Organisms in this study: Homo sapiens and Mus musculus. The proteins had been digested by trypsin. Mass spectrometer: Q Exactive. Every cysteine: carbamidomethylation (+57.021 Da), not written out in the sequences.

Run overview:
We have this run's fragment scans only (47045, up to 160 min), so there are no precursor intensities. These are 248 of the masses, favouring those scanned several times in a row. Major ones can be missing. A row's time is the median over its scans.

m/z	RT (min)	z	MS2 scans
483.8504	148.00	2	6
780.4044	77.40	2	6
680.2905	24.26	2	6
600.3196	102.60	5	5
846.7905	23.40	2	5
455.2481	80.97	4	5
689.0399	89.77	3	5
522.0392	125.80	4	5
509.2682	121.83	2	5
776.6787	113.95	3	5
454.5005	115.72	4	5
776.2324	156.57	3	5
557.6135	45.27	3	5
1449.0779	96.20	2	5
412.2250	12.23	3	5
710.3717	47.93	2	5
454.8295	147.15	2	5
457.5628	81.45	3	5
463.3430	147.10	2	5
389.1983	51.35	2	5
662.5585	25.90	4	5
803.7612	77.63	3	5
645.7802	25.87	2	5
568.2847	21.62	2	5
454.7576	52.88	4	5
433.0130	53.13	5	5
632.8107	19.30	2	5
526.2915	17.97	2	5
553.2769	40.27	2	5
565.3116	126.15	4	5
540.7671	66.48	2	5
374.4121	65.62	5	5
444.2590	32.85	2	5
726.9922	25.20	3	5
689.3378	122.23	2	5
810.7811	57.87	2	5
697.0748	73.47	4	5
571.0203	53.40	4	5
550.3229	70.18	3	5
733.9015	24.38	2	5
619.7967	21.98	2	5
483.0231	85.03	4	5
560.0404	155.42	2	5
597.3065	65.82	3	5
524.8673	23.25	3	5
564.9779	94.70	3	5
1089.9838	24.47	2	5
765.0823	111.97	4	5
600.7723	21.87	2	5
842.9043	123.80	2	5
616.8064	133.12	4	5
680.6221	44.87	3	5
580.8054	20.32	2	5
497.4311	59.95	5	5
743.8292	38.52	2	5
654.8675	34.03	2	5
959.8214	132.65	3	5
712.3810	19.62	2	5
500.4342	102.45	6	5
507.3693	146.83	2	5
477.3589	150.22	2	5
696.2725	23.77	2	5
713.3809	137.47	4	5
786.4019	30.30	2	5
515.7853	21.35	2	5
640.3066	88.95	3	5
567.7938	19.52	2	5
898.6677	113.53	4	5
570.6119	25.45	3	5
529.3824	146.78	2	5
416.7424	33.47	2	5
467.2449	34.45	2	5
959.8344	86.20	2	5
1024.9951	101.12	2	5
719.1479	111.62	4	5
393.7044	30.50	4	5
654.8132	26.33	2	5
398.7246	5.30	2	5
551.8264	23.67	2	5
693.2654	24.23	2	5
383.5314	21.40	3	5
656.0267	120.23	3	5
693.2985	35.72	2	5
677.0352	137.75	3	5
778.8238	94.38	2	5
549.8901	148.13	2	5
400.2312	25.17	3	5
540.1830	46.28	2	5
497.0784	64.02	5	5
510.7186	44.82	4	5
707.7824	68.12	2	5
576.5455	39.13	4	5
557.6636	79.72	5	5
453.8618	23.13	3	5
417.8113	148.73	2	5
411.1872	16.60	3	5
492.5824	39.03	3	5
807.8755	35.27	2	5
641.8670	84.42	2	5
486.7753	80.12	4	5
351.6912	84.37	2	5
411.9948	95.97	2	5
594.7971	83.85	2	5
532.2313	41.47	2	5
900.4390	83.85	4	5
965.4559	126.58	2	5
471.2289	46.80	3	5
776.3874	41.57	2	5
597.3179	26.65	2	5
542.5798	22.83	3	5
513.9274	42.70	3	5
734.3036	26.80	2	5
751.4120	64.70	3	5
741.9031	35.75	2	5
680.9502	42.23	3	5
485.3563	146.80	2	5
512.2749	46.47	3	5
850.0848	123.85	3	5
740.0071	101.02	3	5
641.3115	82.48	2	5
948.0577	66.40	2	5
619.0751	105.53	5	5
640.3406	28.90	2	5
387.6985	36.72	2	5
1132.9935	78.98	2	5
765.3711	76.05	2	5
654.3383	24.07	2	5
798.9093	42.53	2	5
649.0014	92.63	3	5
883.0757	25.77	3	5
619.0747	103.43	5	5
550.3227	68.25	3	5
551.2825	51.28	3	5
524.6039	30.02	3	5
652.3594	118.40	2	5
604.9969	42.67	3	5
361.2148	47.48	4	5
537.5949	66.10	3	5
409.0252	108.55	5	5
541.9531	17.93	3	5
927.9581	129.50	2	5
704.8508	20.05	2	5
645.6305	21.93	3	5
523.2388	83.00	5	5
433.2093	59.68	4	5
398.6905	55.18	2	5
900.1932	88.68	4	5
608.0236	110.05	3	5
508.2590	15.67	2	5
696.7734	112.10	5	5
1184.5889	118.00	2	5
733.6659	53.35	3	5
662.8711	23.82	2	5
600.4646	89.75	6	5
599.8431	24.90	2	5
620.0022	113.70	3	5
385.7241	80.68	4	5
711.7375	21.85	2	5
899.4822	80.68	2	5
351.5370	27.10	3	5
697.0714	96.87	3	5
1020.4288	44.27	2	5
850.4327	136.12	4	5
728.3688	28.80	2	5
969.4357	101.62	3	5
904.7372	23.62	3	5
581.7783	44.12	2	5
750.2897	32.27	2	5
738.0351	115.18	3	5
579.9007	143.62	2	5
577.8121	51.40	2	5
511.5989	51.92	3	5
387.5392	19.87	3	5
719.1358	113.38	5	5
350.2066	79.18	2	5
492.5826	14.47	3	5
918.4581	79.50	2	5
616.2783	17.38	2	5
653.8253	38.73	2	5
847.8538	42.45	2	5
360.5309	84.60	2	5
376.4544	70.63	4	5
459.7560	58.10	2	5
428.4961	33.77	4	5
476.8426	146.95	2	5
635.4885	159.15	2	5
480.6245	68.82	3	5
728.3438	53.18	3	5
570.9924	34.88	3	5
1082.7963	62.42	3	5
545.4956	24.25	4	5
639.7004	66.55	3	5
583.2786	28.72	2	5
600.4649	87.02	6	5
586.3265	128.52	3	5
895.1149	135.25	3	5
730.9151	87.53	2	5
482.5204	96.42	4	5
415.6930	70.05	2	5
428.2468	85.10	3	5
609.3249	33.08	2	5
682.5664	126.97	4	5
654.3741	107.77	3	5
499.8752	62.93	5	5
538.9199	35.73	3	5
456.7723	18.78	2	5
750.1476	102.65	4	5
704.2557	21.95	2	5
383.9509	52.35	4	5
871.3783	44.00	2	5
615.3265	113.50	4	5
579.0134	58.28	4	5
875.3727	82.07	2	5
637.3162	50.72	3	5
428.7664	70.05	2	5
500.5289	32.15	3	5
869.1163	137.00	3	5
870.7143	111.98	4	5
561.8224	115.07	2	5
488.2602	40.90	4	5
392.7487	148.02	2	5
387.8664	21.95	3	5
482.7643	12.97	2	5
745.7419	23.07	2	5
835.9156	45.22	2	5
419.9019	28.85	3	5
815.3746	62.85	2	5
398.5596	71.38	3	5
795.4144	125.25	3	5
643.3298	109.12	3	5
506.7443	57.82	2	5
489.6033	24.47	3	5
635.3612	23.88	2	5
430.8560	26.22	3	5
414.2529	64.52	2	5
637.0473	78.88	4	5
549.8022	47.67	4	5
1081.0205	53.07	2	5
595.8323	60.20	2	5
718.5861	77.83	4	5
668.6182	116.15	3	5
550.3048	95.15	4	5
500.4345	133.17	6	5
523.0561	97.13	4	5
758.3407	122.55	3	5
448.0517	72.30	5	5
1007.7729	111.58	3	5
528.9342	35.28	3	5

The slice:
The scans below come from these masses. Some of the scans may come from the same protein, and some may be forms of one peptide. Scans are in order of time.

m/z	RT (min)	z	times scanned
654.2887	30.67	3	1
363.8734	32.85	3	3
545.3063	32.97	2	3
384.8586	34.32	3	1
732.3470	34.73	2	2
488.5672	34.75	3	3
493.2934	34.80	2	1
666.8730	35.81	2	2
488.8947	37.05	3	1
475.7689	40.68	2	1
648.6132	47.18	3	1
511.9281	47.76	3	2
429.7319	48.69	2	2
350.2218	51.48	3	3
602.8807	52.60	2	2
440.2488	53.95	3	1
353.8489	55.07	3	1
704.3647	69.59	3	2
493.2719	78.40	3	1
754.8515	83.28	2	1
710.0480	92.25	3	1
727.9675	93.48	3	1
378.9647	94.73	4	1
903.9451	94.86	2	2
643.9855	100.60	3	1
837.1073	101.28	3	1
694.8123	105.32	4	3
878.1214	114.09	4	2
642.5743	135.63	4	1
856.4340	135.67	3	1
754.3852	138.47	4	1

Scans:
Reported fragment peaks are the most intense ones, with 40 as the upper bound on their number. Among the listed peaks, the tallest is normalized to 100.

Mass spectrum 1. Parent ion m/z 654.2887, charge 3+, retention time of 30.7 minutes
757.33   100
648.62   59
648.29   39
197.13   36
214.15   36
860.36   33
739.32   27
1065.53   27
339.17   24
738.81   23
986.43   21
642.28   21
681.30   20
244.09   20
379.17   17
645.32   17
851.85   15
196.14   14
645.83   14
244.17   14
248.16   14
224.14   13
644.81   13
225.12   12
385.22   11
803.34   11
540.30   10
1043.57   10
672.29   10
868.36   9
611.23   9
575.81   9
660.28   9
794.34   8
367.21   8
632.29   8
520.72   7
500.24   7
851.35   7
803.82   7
Peptide call: QLNEDCSKTQPCDHTK [very high]
From: CCN family member 1 (CCN1, O00622)
Interpreted peaks:
214.15 → a2
224.14 → b2-18
225.12 → b2-17
244.09 → internal NE
248.16 → y2
339.17 → b3-17
367.21 → y3-18
379.17 → y6^2
385.22 → y3
500.24 → y4
611.23 → internal PCDHT
648.29 → p-18^3
648.62 → p-17^3
660.28 → y5
672.29 → y11-18^2
681.30 → y11^2
738.81 → y12^2
739.32 → y6-18
757.33 → y6
794.34 → y13-18^2
803.34 → y13^2
851.35 → y14-18^2
851.85 → y14-17^2
860.36 → y14^2
868.36 → y7-17
986.43 → y8

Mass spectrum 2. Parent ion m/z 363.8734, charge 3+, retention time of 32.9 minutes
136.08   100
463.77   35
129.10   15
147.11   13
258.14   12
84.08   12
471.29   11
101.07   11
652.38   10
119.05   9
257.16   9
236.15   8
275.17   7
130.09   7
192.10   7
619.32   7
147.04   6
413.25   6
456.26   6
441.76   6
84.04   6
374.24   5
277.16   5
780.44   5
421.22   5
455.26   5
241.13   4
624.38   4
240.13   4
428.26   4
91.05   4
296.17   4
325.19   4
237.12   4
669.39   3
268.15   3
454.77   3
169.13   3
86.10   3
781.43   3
Peptide call: YTRPTPVQK [very high]
From: ATP-dependent RNA helicase DDX3X (DDX3X, O00571) (or a close relative)
Interpreted peaks:
84.04 → Q-17 immonium
84.08 → K-17 immonium
101.07 → Q immonium
129.10 → y1-18
130.09 → y1-17
136.08 → Y immonium
147.11 → y1
236.15 → y4^2
237.12 → a2
257.16 → y2-18
258.14 → y2-17
275.17 → y2
325.19 → internal PVQ
374.24 → y3
413.25 → y7^2
421.22 → b3
454.77 → y8-18^2
455.26 → y8-17^2
456.26 → internal TRPT
463.77 → y8^2
471.29 → y4
619.32 → b5
669.39 → y6

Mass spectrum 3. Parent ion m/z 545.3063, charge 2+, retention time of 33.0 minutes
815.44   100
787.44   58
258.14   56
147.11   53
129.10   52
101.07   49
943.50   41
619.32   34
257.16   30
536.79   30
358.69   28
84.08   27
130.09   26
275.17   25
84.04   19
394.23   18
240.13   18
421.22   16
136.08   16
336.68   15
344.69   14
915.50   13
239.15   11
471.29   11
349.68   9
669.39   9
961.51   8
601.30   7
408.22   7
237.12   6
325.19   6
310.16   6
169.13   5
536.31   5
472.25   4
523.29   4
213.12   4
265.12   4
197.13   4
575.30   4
Same neutral mass as scan 2, at another charge and at about the same time. Recurring here: scan 2's b3, b5, y1, y2, y4 and y6.
Peptide call: YTRPTPVQK [very high]
From: ATP-dependent RNA helicase DDX3X (DDX3X, O00571) (or a close relative)
Interpreted peaks:
84.04 → Q-17 immonium
84.08 → K-17 immonium
101.07 → Q immonium
129.10 → y1-18
130.09 → y1-17
136.08 → Y immonium
147.11 → y1
169.13 → internal PV-28
197.13 → internal PV
237.12 → a2
257.16 → y2-18
258.14 → y2-17
265.12 → b2
275.17 → y2
310.16 → b5^2
325.19 → internal PVQ
349.68 → b6-18^2
358.69 → b6^2
408.22 → b7^2
421.22 → b3
471.29 → y4
472.25 → b8^2
523.29 → internal PTPVQ
536.79 → p-17^2
601.30 → b5-18
619.32 → b5
669.39 → y6
787.44 → a7
815.44 → b7
915.50 → a8
943.50 → b8

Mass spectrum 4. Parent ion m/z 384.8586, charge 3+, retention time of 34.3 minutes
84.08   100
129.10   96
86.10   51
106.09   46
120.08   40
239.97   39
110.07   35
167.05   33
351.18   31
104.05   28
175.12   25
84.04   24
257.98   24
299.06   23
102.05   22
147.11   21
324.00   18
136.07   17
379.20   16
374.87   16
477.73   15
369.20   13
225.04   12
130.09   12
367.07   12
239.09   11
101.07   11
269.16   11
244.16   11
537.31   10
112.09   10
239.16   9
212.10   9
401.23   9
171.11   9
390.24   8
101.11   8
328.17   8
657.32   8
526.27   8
Peptide call: TPNSSEFSRK [high]
From: Protein SREK1IP1 (SREK1IP1, Q8N9Q2)
Interpreted peaks:
84.04 → E-18 immonium
84.08 → K-17 immonium
101.11 → K immonium
102.05 → E immonium
112.09 → R-17 immonium
120.08 → F immonium
129.10 → y1-18
130.09 → y1-17
147.11 → y1
171.11 → a2
269.16 → y4^2
351.18 → y9^3
390.24 → y3
477.73 → y8^2
526.27 → y9^2
537.31 → y4

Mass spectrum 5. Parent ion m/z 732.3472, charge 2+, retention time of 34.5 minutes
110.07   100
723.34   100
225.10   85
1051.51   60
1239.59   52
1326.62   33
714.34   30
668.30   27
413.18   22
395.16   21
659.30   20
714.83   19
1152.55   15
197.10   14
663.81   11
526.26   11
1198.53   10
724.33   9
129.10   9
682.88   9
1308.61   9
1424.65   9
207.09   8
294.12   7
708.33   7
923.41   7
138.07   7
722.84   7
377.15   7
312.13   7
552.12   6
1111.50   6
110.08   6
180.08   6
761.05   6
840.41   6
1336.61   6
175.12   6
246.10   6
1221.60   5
Peptide call: HSSTPNSSEFSRK [very high]
From: Protein SREK1IP1 (SREK1IP1, Q8N9Q2)
Interpreted peaks:
110.07 → H immonium
129.10 → y1-18
197.10 → a2
207.09 → b2-18
225.10 → b2
294.12 → b3-18
312.13 → b3
395.16 → b4-18
413.18 → b4
526.26 → y9^2
659.30 → b12^2
663.81 → y12^2
723.34 → p-18^2
840.41 → y7
1051.51 → y9
1152.55 → y10
1221.60 → y11-18
1239.59 → y11
1308.61 → y12-18
1326.62 → y12

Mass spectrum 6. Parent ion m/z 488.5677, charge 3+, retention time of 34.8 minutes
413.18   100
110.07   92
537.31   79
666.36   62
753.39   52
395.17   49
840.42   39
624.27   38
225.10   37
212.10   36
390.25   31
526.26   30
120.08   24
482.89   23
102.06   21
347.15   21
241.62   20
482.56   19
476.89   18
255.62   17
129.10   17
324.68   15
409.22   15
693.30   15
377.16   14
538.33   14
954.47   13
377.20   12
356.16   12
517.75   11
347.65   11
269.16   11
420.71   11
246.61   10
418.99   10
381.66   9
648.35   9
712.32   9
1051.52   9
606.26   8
Same neutral mass as scan 5, in a different charge state and at about the same time. Shared peaks include that scan's b2, b4, y7, y9 and y9^2.
Peptide call: HSSTPNSSEFSRK [very high]
From: Protein SREK1IP1 (SREK1IP1, Q8N9Q2)
Interpreted peaks:
102.06 → E immonium
110.07 → H immonium
120.08 → F immonium
129.10 → y1-18
212.10 → internal PN
225.10 → b2
246.61 → b5-18^2
255.62 → b5^2
269.16 → y4^2
324.68 → y5-18^2
347.15 → b7-18^2
356.16 → b7^2
377.20 → y6^2
390.25 → y3
395.17 → b4-18
413.18 → b4
420.71 → y7^2
482.56 → p-18^3
482.89 → p-17^3
517.75 → y9-17^2
526.26 → y9^2
537.31 → y4
606.26 → b6-18
624.27 → b6
648.35 → y5-18
666.36 → y5
693.30 → b7-18
753.39 → y6
840.42 → y7
954.47 → y8
1051.52 → y9

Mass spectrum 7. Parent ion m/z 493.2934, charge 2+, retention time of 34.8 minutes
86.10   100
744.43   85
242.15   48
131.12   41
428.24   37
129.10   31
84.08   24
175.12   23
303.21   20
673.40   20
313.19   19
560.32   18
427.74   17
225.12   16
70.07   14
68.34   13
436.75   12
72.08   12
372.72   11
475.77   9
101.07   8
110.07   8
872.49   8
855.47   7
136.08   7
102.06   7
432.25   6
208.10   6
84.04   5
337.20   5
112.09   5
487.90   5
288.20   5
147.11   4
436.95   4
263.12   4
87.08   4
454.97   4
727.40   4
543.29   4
Peptide call: LQALQEKR [very high]
From: Protein SREK1IP1 (SREK1IP1, Q8N9Q2)
Interpreted peaks:
84.04 → E-18 immonium
84.08 → K-17 immonium
86.10 → L/I immonium
101.07 → Q immonium
102.06 → E immonium
112.09 → R-17 immonium
175.12 → y1
225.12 → b2-17
242.15 → b2
303.21 → y2
313.19 → b3
337.20 → y5^2
372.72 → y6^2
427.74 → y7-18^2
428.24 → y7-17^2
432.25 → y3
436.75 → y7^2
543.29 → y4-17
560.32 → y4
673.40 → y5
727.40 → y6-17
744.43 → y6
855.47 → y7-17
872.49 → y7

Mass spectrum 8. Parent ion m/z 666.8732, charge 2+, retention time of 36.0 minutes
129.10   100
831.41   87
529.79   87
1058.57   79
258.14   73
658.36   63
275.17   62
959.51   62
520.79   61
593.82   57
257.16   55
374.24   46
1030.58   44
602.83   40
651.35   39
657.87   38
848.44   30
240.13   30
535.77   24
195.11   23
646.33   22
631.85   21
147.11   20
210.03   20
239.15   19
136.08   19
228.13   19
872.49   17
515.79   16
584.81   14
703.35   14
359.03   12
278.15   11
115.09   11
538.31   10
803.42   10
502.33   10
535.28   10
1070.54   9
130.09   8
Peptide call: none found

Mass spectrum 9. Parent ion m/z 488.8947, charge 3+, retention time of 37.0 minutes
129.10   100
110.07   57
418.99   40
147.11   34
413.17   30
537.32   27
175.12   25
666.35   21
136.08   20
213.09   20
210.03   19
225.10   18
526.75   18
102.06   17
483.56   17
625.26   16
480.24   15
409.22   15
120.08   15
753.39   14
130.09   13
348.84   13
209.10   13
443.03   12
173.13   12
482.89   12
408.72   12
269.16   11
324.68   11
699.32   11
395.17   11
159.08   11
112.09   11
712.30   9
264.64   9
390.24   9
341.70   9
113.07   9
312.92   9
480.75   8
Compared with scan 6, this peptide measures about 0.98 Da heavier. The peaks in common include scan 6's b2, b4, y3, y4, y4^2, y5 and y6. Moved by the same mass, divided by the ion's charge: scan 6's b6 to 625.26, y9^2 to 526.75.
Peptide call: HSSTPN[Deamidated]SSEFSRK [high]
From: Protein SREK1IP1 (SREK1IP1, Q8N9Q2)
Interpreted peaks:
102.06 → E immonium
110.07 → H immonium
112.09 → R-17 immonium
120.08 → F immonium
129.10 → y1-18
130.09 → y1-17
147.11 → y1
213.09 → internal PN[Deamidated]
225.10 → b2
269.16 → y4^2
324.68 → y5-18^2
390.24 → y3
395.17 → b4-18
413.17 → b4
482.89 → p-18^3
526.75 → y9^2
537.32 → y4
625.26 → b6
666.35 → y5
712.30 → b7
753.39 → y6

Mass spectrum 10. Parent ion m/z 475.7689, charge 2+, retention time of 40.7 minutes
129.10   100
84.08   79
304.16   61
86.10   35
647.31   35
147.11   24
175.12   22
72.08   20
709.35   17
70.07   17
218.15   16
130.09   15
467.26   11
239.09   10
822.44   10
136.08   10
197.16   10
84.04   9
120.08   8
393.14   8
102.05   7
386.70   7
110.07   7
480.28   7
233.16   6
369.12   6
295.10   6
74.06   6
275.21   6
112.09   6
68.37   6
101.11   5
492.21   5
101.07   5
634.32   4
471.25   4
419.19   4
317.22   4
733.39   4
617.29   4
Peptide call: KLDNYK[Acetyl]K [high]
From: Chromodomain-helicase-DNA-binding protein 1 (CHD1, O14646)
Interpreted peaks:
84.08 → K-17 immonium
86.10 → L/I immonium
101.11 → a1
129.10 → y1-18
130.09 → y1-17
136.08 → Y immonium
147.11 → y1
317.22 → y2
393.14 → internal DNY
467.26 → p-17^2
471.25 → b4
480.28 → y3
617.29 → b5-17
634.32 → b5
709.35 → y5
822.44 → y6

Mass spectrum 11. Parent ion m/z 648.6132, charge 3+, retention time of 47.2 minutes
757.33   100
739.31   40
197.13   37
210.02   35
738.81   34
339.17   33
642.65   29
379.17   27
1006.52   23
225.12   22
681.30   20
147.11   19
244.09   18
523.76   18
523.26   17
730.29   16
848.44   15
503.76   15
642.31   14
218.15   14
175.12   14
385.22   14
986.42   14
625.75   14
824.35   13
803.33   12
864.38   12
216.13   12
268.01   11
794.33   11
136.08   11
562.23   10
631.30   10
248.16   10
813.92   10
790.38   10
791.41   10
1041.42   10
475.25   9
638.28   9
Relative to scan 1, the neutral mass is about 17.03 Da lighter. The peaks in common include that scan's y2, y3, y6, y6^2, y8, y11^2, y12^2 and y13^2.
Peptide call: [Gln->pyro-Glu]-QLNEDCSKTQPCDHTK [very high]
From: CCN family member 1 (CCN1, O00622)
Interpreted peaks:
147.11 → y1
197.13 → a2
216.13 → internal SK
225.12 → b2
244.09 → internal NE
248.16 → y2
339.17 → b3
379.17 → y6^2
385.22 → y3
681.30 → y11^2
730.29 → y12-17^2
738.81 → y12^2
739.31 → y6-18
757.33 → y6
794.33 → y13-18^2
803.33 → y13^2
986.42 → y8
1041.42 → b9-18
Probable second peptide in the scan: MGQKEYSIGTGSTKQEAK [z=3] - y2 218.15, y4 475.25, b7 824.35, y8 848.44, y10 1006.52

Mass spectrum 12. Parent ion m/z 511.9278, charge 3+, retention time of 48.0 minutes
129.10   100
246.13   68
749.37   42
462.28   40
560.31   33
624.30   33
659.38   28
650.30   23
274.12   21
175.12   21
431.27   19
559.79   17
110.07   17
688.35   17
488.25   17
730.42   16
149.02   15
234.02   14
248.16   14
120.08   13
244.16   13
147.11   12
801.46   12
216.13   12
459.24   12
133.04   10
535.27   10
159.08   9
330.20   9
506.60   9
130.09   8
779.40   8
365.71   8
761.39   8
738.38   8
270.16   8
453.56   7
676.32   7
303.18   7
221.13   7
Peptide call: ASKEGMEAAVEKQR [very high]
From: 5'-3' exoribonuclease 2 (XRN2, Q9H0D6)
Interpreted peaks:
159.08 → b2
175.12 → y1
303.18 → y2
330.20 → y5^2
365.71 → y6^2
431.27 → y3
459.24 → y12^3
488.25 → y13^3
559.79 → y10^2
560.31 → y4
624.30 → y11^2
659.38 → y5
688.35 → y12^2
730.42 → y6
801.46 → y7

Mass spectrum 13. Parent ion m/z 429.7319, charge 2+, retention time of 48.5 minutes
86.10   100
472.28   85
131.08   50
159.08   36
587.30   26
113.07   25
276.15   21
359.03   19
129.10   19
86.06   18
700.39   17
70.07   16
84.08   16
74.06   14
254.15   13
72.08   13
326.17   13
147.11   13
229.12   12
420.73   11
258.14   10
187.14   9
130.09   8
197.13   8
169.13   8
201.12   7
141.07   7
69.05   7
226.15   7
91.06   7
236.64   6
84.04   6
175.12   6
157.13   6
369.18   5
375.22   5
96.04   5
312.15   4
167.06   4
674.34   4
Peptide call: GTLDPVEK [very high]
From: Heat shock cognate 71 kDa protein (HSPA8, P11142)
Interpreted peaks:
70.07 → P immonium
72.08 → V immonium
74.06 → T immonium
84.04 → E-18 immonium
84.08 → K-17 immonium
86.10 → L/I immonium
129.10 → y1-18
130.09 → y1-17
131.08 → a2
141.07 → b2-18
147.11 → y1
159.08 → b2
169.13 → internal PV-28
197.13 → internal PV
201.12 → internal LD-28
229.12 → internal LD
236.64 → y4^2
254.15 → b3-18
258.14 → y2-18
276.15 → y2
312.15 → internal DPV
326.17 → internal LDP
369.18 → b4-18
375.22 → y3
420.73 → p-18^2
472.28 → y4
587.30 → y5
700.39 → y6

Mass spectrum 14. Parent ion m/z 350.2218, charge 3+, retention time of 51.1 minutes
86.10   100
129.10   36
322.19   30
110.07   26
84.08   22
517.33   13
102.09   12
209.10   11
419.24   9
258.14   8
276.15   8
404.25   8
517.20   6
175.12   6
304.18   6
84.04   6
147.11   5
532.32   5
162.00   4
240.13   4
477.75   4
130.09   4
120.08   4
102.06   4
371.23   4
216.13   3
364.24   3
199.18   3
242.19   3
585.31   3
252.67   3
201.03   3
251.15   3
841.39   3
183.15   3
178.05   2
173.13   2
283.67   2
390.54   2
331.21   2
Peptide call: HAIPIIKEK [very high]
From: ATP-dependent RNA helicase DDX3X (DDX3X, O00571) (or a close relative)
Interpreted peaks:
84.04 → E-18 immonium
84.08 → K-17 immonium
86.10 → L/I immonium
102.06 → E immonium
110.07 → H immonium
129.10 → y1-18
130.09 → y1-17
147.11 → y1
209.10 → b2
242.19 → internal IK
258.14 → y2-18
276.15 → y2
304.18 → b3-18
322.19 → b3
364.24 → y6^2
371.23 → internal IKE
404.25 → y3
419.24 → b4
517.33 → y4
532.32 → b5

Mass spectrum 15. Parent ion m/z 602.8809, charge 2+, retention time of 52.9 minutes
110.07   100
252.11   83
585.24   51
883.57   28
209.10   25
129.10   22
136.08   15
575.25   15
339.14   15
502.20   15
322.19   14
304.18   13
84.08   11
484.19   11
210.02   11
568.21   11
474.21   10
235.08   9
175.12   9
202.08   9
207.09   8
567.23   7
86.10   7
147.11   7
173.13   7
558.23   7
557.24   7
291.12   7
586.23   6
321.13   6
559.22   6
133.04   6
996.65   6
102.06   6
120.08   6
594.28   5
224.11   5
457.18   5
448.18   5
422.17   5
Peptide call: HAIPIIKEKR [high]
From: ATP-dependent RNA helicase DDX3X (DDX3X, O00571) (or a close relative)
Interpreted peaks:
84.08 → K-17 immonium
86.10 → L/I immonium
102.06 → E immonium
110.07 → H immonium
175.12 → y1
209.10 → b2
304.18 → b3-18
322.19 → b3
883.57 → y7
996.65 → y8

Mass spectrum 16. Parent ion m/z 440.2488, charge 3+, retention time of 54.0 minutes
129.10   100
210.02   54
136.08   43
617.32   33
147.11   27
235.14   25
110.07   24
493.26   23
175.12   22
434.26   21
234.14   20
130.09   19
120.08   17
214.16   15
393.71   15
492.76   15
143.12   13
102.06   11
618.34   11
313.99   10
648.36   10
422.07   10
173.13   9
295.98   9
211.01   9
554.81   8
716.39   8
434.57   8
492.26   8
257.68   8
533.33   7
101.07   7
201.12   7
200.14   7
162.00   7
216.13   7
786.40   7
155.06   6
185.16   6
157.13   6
Peptide call: RKGLSEDVSISK [high]
From: 116 kDa U5 small nuclear ribonucleoprotein component (EFTUD2, Q15029)
Interpreted peaks:
102.06 → E immonium
129.10 → y1-18
130.09 → y1-17
147.11 → y1
216.13 → y2-18
234.14 → y2
393.71 → b7^2
434.26 → y4
434.57 → p-17^3
533.33 → y5
648.36 → y6
786.40 → b7

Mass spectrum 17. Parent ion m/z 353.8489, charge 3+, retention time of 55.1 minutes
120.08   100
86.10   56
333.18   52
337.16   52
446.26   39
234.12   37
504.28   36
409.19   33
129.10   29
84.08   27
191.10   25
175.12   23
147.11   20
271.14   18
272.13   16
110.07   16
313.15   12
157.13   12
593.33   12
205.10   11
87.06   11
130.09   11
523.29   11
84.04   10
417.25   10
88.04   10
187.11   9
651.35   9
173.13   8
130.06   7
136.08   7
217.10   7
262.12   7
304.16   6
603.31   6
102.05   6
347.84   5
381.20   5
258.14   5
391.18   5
Peptide call: RDHFSIER [very high]
From: Probable ATP-dependent RNA helicase DDX28 (DDX28, Q9NUL7)
Interpreted peaks:
84.04 → E-18 immonium
86.10 → L/I immonium
88.04 → D immonium
102.05 → E immonium
110.07 → H immonium
120.08 → F immonium
175.12 → y1
205.10 → b3^2
272.13 → b2
304.16 → y2
347.84 → p-18^3
381.20 → a3
391.18 → b3-18
409.19 → b3
417.25 → y3
504.28 → y4
651.35 → y5

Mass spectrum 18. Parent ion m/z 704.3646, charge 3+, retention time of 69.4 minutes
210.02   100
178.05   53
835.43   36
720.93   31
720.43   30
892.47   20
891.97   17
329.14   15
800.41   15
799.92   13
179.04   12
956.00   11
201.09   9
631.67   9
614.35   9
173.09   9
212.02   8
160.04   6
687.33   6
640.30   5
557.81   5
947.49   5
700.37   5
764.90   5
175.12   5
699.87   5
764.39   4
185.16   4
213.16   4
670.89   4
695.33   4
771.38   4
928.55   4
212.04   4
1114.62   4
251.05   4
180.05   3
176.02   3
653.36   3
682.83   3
Peptide call: AEQLAAEAERDQPLRAQSK [high]
From: Pre-mRNA-splicing factor SYF1 (XAB2, Q9HCS7)
Interpreted peaks:
173.09 → a2
201.09 → b2
329.14 → b3
695.33 → b7-18
699.87 → y12^2
700.37 → y12^2 M+1
764.39 → y13^2
764.90 → y13^2 M+1
799.92 → y14^2
800.41 → y14^2 M+1
835.43 → y15^2
891.97 → y16^2
892.47 → y16^2 M+1
947.49 → y17-17^2
956.00 → y17^2

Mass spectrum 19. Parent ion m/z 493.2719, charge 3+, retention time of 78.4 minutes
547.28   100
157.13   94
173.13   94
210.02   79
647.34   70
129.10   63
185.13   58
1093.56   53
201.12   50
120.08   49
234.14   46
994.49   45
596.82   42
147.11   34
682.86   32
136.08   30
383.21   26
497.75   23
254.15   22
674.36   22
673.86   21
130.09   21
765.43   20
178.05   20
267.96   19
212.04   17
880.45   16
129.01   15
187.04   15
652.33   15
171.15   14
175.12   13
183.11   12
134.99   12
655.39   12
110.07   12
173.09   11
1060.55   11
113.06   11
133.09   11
Peptide call: LATVVNDERFVSK [very high]
From: Pre-mRNA-splicing factor SYF1 (XAB2, Q9HCS7)
Interpreted peaks:
120.08 → F immonium
129.10 → y1-18
130.09 → y1-17
147.11 → y1
157.13 → a2
173.09 → internal AT
173.13 → internal TV-28
183.11 → internal TV-18
185.13 → b2
201.12 → internal TV
234.14 → y2
383.21 → y6^2
497.75 → y8^2
547.28 → y9^2
596.82 → y10^2
647.34 → y11^2
673.86 → y12-18^2
674.36 → y12-18^2 M+1
682.86 → y12^2
765.43 → y6
880.45 → y7
994.49 → y8
1093.56 → y9

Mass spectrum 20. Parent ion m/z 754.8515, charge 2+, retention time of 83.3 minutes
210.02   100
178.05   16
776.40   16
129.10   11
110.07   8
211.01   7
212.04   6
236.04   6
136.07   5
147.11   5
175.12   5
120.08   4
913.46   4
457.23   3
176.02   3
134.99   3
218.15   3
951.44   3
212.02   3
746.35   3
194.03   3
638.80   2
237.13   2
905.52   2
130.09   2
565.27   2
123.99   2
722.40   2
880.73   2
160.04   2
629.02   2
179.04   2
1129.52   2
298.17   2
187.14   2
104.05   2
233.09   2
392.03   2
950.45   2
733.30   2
Peptide call: MTFSEHPYNNLR [high]
From: Cyclin-dependent kinase 11A (CDK11A, Q9UQ88) (or a close relative)
Interpreted peaks:
104.05 → M immonium
110.07 → H immonium
120.08 → F immonium
136.07 → Y immonium
175.12 → y1
233.09 → b2
457.23 → y7^2
565.27 → y9^2
638.80 → y10^2
733.30 → b6
776.40 → y6
913.46 → y7

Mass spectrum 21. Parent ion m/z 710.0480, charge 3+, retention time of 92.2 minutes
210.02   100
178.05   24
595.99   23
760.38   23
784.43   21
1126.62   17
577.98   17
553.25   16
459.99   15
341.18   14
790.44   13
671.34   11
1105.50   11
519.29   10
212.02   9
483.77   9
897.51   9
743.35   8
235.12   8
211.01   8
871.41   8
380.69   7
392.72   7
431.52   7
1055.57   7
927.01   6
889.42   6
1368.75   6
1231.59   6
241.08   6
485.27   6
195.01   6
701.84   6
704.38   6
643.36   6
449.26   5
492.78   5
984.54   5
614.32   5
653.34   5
Peptide call: TVIRLP[Oxidation]SGSGAASPTGSAVDIR [very low]
From: Neuroblast differentiation-associated protein AHNAK (AHNAK, Q09666), if the peptide is right
Interpreted peaks:
483.77 → b10-18^2
485.27 → y4-17
492.78 → b10^2
519.29 → b11-18^2
704.38 → p-17^3
984.54 → b10
1055.57 → b11
1126.62 → b12

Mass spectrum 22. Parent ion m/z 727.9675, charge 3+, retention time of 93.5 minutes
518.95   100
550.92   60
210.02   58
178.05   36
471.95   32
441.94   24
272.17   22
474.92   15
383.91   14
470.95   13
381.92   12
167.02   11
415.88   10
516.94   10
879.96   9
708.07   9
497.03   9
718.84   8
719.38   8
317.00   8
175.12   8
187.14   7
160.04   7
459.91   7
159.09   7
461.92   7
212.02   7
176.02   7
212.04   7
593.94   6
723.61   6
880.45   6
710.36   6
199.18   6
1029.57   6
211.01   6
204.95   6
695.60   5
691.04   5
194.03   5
Peptide call: no reliable match

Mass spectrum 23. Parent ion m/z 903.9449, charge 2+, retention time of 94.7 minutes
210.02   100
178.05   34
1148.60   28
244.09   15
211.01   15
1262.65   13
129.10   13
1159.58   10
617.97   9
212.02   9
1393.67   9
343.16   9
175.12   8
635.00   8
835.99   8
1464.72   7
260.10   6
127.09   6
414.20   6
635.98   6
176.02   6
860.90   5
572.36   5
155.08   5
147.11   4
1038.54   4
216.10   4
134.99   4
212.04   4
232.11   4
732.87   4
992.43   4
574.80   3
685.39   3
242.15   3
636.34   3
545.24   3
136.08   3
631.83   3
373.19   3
Peptide call: N[Deamidated]QVAMNPTNTVFDAKR [moderate] or NQ[Deamidated]VAMNPTNTVFDAKR [very low]
The peaks do not settle the modification site.
From: Heat shock cognate 71 kDa protein (HSPA8, P11142)
Interpreted peaks, assuming the first:
175.12 → y1
216.10 → a2
244.09 → b2
343.16 → b3
414.20 → b4
545.24 → b5
574.80 → y10^2
631.83 → y11^2
636.34 → y5
732.87 → y13^2
1148.60 → y10
1262.65 → y11
1393.67 → y12
1464.72 → y13

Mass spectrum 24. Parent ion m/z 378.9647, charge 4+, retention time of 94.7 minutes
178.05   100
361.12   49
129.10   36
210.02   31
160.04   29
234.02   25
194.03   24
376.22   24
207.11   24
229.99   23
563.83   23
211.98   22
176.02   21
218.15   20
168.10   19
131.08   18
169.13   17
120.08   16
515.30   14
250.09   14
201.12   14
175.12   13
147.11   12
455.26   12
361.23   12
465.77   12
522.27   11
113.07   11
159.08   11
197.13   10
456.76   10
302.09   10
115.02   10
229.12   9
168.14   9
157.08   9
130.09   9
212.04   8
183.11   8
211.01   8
Relative to scan 13, this peptide measures about 654.38 Da heavier. Shared peaks include scan 13's b2 and y1. Moved by the same mass, divided by the ion's charge: scan 13's y4^2 to 563.83 (y10^2 here).
Peptide call: GTLDPVEKALRDAK [high]
From: Heat shock cognate 71 kDa protein (HSPA8, P11142)
Interpreted peaks:
129.10 → y1-18
130.09 → y1-17
131.08 → a2
147.11 → y1
159.08 → b2
201.12 → y2-17
218.15 → y2
376.22 → y10^3
456.76 → y8-18^2
465.77 → y8^2
515.30 → y9^2
563.83 → y10^2

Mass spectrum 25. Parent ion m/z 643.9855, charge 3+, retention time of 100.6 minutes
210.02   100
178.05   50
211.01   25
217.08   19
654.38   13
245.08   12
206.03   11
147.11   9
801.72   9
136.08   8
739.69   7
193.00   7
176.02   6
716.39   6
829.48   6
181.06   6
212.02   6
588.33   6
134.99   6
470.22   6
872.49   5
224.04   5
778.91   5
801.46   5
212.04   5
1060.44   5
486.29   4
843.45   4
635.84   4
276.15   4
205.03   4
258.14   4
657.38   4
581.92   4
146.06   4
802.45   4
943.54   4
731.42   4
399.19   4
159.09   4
Peptide call: DEENEELNKLQALQEK [very high]
From: Protein SREK1IP1 (SREK1IP1, Q8N9Q2)
Interpreted peaks:
147.11 → y1
217.08 → a2
245.08 → b2
258.14 → y2-18
276.15 → y2
588.33 → y5
657.38 → y11^2
716.39 → y6
778.91 → y13^2
829.48 → y7
843.45 → y14^2

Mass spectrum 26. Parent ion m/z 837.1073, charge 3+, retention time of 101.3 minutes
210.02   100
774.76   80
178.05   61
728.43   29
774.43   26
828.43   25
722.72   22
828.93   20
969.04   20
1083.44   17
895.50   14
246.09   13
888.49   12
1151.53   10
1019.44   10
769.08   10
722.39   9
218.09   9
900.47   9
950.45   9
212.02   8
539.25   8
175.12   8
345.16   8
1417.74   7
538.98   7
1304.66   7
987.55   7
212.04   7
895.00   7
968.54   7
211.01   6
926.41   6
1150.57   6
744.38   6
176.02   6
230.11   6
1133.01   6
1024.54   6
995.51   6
Peptide call: VASPDAVTTITSSKLHCIM[Oxidation]PHVK picked at isotope +1 [low] or ASHQHQEALRRELEAQVHTIR [very low] or VASPDAVTTITSSKLH[Oxidation]CIMPHVK picked at isotope +1 [very low] or VASPDAVTTITSSKLHCIMPH[Oxidation]VK picked at isotope +1 [very low]
From: Probable ATP-dependent RNA helicase DDX28 (DDX28, Q9NUL7), if the peptide is right
Interpreted peaks, assuming the first:
1150.57 → y9

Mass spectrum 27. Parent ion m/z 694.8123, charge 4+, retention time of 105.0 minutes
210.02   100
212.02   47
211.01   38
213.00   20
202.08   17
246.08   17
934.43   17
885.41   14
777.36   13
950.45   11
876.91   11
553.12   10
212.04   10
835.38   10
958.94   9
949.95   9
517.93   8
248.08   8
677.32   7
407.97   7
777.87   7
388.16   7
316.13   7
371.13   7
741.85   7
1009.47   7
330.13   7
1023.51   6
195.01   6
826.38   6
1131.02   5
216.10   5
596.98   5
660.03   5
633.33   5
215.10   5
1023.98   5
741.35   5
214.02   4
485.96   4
Peptide call: no confident match

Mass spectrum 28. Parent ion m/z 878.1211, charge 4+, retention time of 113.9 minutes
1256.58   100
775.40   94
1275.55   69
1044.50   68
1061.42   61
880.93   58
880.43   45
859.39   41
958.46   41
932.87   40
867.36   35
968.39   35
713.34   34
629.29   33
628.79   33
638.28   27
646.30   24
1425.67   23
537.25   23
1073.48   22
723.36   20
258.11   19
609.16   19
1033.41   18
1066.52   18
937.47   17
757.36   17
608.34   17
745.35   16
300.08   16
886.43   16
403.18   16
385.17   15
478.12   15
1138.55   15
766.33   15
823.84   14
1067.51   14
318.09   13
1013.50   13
Peptide call: IEHTYTGGVDSDLGEAMSDCDPDGPLMCHTTK [high]
From: 116 kDa U5 small nuclear ribonucleoprotein component (EFTUD2, Q15029)
Interpreted peaks:
258.11 → internal GEA
300.08 → internal DSD-18
318.09 → internal DSD
478.12 → internal SDCD
537.25 → b10^2
628.79 → y11^2
638.28 → b12^2
646.30 → y5
745.35 → b6
766.33 → y13^2
823.84 → y14^2
859.39 → b8
867.36 → y15^2
932.87 → y16^2
958.46 → b9
968.39 → y17^2
1044.50 → y9
1061.42 → y19^2
1073.48 → b10
1256.58 → y11
1275.55 → b12

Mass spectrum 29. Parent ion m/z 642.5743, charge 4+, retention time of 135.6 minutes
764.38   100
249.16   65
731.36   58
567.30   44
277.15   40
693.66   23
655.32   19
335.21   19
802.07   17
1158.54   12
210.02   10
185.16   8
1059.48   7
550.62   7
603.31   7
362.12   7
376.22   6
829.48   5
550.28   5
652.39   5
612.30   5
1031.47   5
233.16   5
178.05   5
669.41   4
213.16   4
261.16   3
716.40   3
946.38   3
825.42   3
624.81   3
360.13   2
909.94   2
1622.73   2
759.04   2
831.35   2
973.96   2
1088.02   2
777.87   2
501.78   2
Peptide call: YLVLDEADRMLDMGFEPQIRR [very high]
From: ATP-dependent RNA helicase DDX3X (DDX3X, O00571) (or a close relative)
Interpreted peaks:
185.16 → internal LV-28
213.16 → internal LV
249.16 → a2
277.15 → b2
335.21 → y5^2
376.22 → b3
501.78 → y8^2
550.28 → y13^3
550.62 → y13^3 M+1
567.30 → y9^2
612.30 → y15^3
624.81 → y10^2
652.39 → y5-17
655.32 → y16^3
669.41 → y5
693.66 → y17^3
731.36 → y18^3
764.38 → y19^3
802.07 → y20^3
973.96 → y16-17^2
1031.47 → y17-17^2
1088.02 → y18-17^2

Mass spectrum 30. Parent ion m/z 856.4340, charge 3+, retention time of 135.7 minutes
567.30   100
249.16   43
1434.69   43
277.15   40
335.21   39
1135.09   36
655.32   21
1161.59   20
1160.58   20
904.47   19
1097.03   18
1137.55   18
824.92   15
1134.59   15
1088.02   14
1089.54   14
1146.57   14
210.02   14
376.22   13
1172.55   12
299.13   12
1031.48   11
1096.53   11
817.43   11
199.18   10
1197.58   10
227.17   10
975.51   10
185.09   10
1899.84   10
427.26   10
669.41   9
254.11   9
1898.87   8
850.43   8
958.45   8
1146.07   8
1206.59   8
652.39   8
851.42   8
Same neutral mass as scan 29, in a different charge state and at about the same time. The peaks in common include scan 29's b2, b3, y5, y5^2 and y9^2.
Peptide call: YLVLDEADRMLDMGFEPQIRR [high]
From: ATP-dependent RNA helicase DDX3X (DDX3X, O00571) (or a close relative)
Interpreted peaks:
249.16 → a2
277.15 → b2
335.21 → y5^2
376.22 → b3
567.30 → y9^2
652.39 → y5-17
669.41 → y5
824.92 → y13^2
850.43 → p-18^3
1031.48 → y17-17^2
1088.02 → y18-17^2
1096.53 → y18^2
1097.03 → y18^2 M+1
1137.55 → y19-17^2
1146.07 → y19^2
1146.57 → y19^2 M+1
1206.59 → b10
1434.69 → b12
1898.87 → b16

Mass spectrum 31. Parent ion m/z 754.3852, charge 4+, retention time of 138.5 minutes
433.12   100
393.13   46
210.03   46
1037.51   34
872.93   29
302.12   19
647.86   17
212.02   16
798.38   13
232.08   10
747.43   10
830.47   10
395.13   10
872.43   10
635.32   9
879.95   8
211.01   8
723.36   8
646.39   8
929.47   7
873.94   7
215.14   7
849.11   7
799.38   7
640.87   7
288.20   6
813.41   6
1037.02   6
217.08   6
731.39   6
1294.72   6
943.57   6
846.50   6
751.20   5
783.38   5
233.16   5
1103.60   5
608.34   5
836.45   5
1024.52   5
Peptide call: EAGLLEEAVAGSGAPGEVDSAGAEVTSALLSR picked at isotope +1 [low]
From: Transcription initiation factor TFIID subunit 5 (TAF5, Q15542), if the peptide is right
Interpreted peaks:
646.39 → y6
747.43 → y7
813.41 → b8
846.50 → y8
879.95 → y18^2
1103.60 → y11

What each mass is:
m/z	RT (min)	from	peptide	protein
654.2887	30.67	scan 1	QLNEDCSKTQPCDHTK	CCN1
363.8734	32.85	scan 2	YTRPTPVQK	DDX3X (or a close relative)
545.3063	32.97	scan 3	YTRPTPVQK	DDX3X (or a close relative)
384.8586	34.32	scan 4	TPNSSEFSRK	SREK1IP1
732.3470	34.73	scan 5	HSSTPNSSEFSRK	SREK1IP1
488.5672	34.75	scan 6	HSSTPNSSEFSRK	SREK1IP1
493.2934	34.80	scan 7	LQALQEKR	SREK1IP1
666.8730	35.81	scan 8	no label	-
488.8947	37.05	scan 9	HSSTPN[Deamidated]SSEFSRK	SREK1IP1
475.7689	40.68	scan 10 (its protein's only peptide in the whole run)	KLDNYK[Acetyl]K	CHD1 (rests on one peptide)
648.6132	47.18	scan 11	[Gln->pyro-Glu]-QLNEDCSKTQPCDHTK	CCN1
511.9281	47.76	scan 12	ASKEGMEAAVEKQR	XRN2
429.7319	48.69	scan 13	GTLDPVEK	HSPA8
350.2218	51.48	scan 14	HAIPIIKEK	DDX3X (or a close relative)
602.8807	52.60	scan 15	HAIPIIKEKR	DDX3X (or a close relative)
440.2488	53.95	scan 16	RKGLSEDVSISK	EFTUD2
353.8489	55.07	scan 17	RDHFSIER	DDX28
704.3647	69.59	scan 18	AEQLAAEAERDQPLRAQSK	XAB2
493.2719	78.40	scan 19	LATVVNDERFVSK	XAB2
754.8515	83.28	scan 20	MTFSEHPYNNLR	CDK11A (or a close relative)
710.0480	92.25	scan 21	TVIRLP[Oxidation]SGSGAASPTGSAVDIR (only a guess)	AHNAK, if the peptide is right
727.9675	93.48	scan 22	no label	-
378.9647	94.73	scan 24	GTLDPVEKALRDAK	HSPA8
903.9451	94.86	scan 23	N[Deamidated]QVAMNPTNTVFDAKR (site uncertain)	HSPA8
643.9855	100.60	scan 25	DEENEELNKLQALQEK	SREK1IP1
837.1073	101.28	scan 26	VASPDAVTTITSSKLHCIM[Oxidation]PHVK picked at isotope +1 (only a guess)	DDX28, if the peptide is right
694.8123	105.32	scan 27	no label	-
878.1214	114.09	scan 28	IEHTYTGGVDSDLGEAMSDCDPDGPLMCHTTK	EFTUD2
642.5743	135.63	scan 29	YLVLDEADRMLDMGFEPQIRR	DDX3X (or a close relative)
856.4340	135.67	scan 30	YLVLDEADRMLDMGFEPQIRR	DDX3X (or a close relative)
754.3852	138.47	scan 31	EAGLLEEAVAGSGAPGEVDSAGAEVTSALLSR picked at isotope +1 (uncertain)	TAF5, if the peptide is right

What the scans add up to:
- Scans 2, 3, 14, 15, 29 and 30: 4 peptides of ATP-dependent RNA helicase DDX3X (DDX3X, O00571). These scans cover residues 200-218 and 343-363 of its 662 residues. Each could also come from a close relative.
- Scans 4, 5, 6, 7, 9 and 25: 4 peptides of Protein SREK1IP1 (SREK1IP1, Q8N9Q2). These scans cover residues 53-69 and 143-155 of its 155 residues.
- Scans 13, 23 and 24: 3 peptides of Heat shock cognate 71 kDa protein (HSPA8, P11142). These scans cover residues 57-72 and 312-325 of its 646 residues.
- Scans 16 and 28: 2 peptides of 116 kDa U5 small nuclear ribonucleoprotein component (EFTUD2, Q15029). These scans cover residues 449-480 and 940-951 of its 972 residues.
- Scans 18 and 19: 2 peptides of Pre-mRNA-splicing factor SYF1 (XAB2, Q9HCS7). These scans cover residues 200-212 and 776-794 of its 855 residues.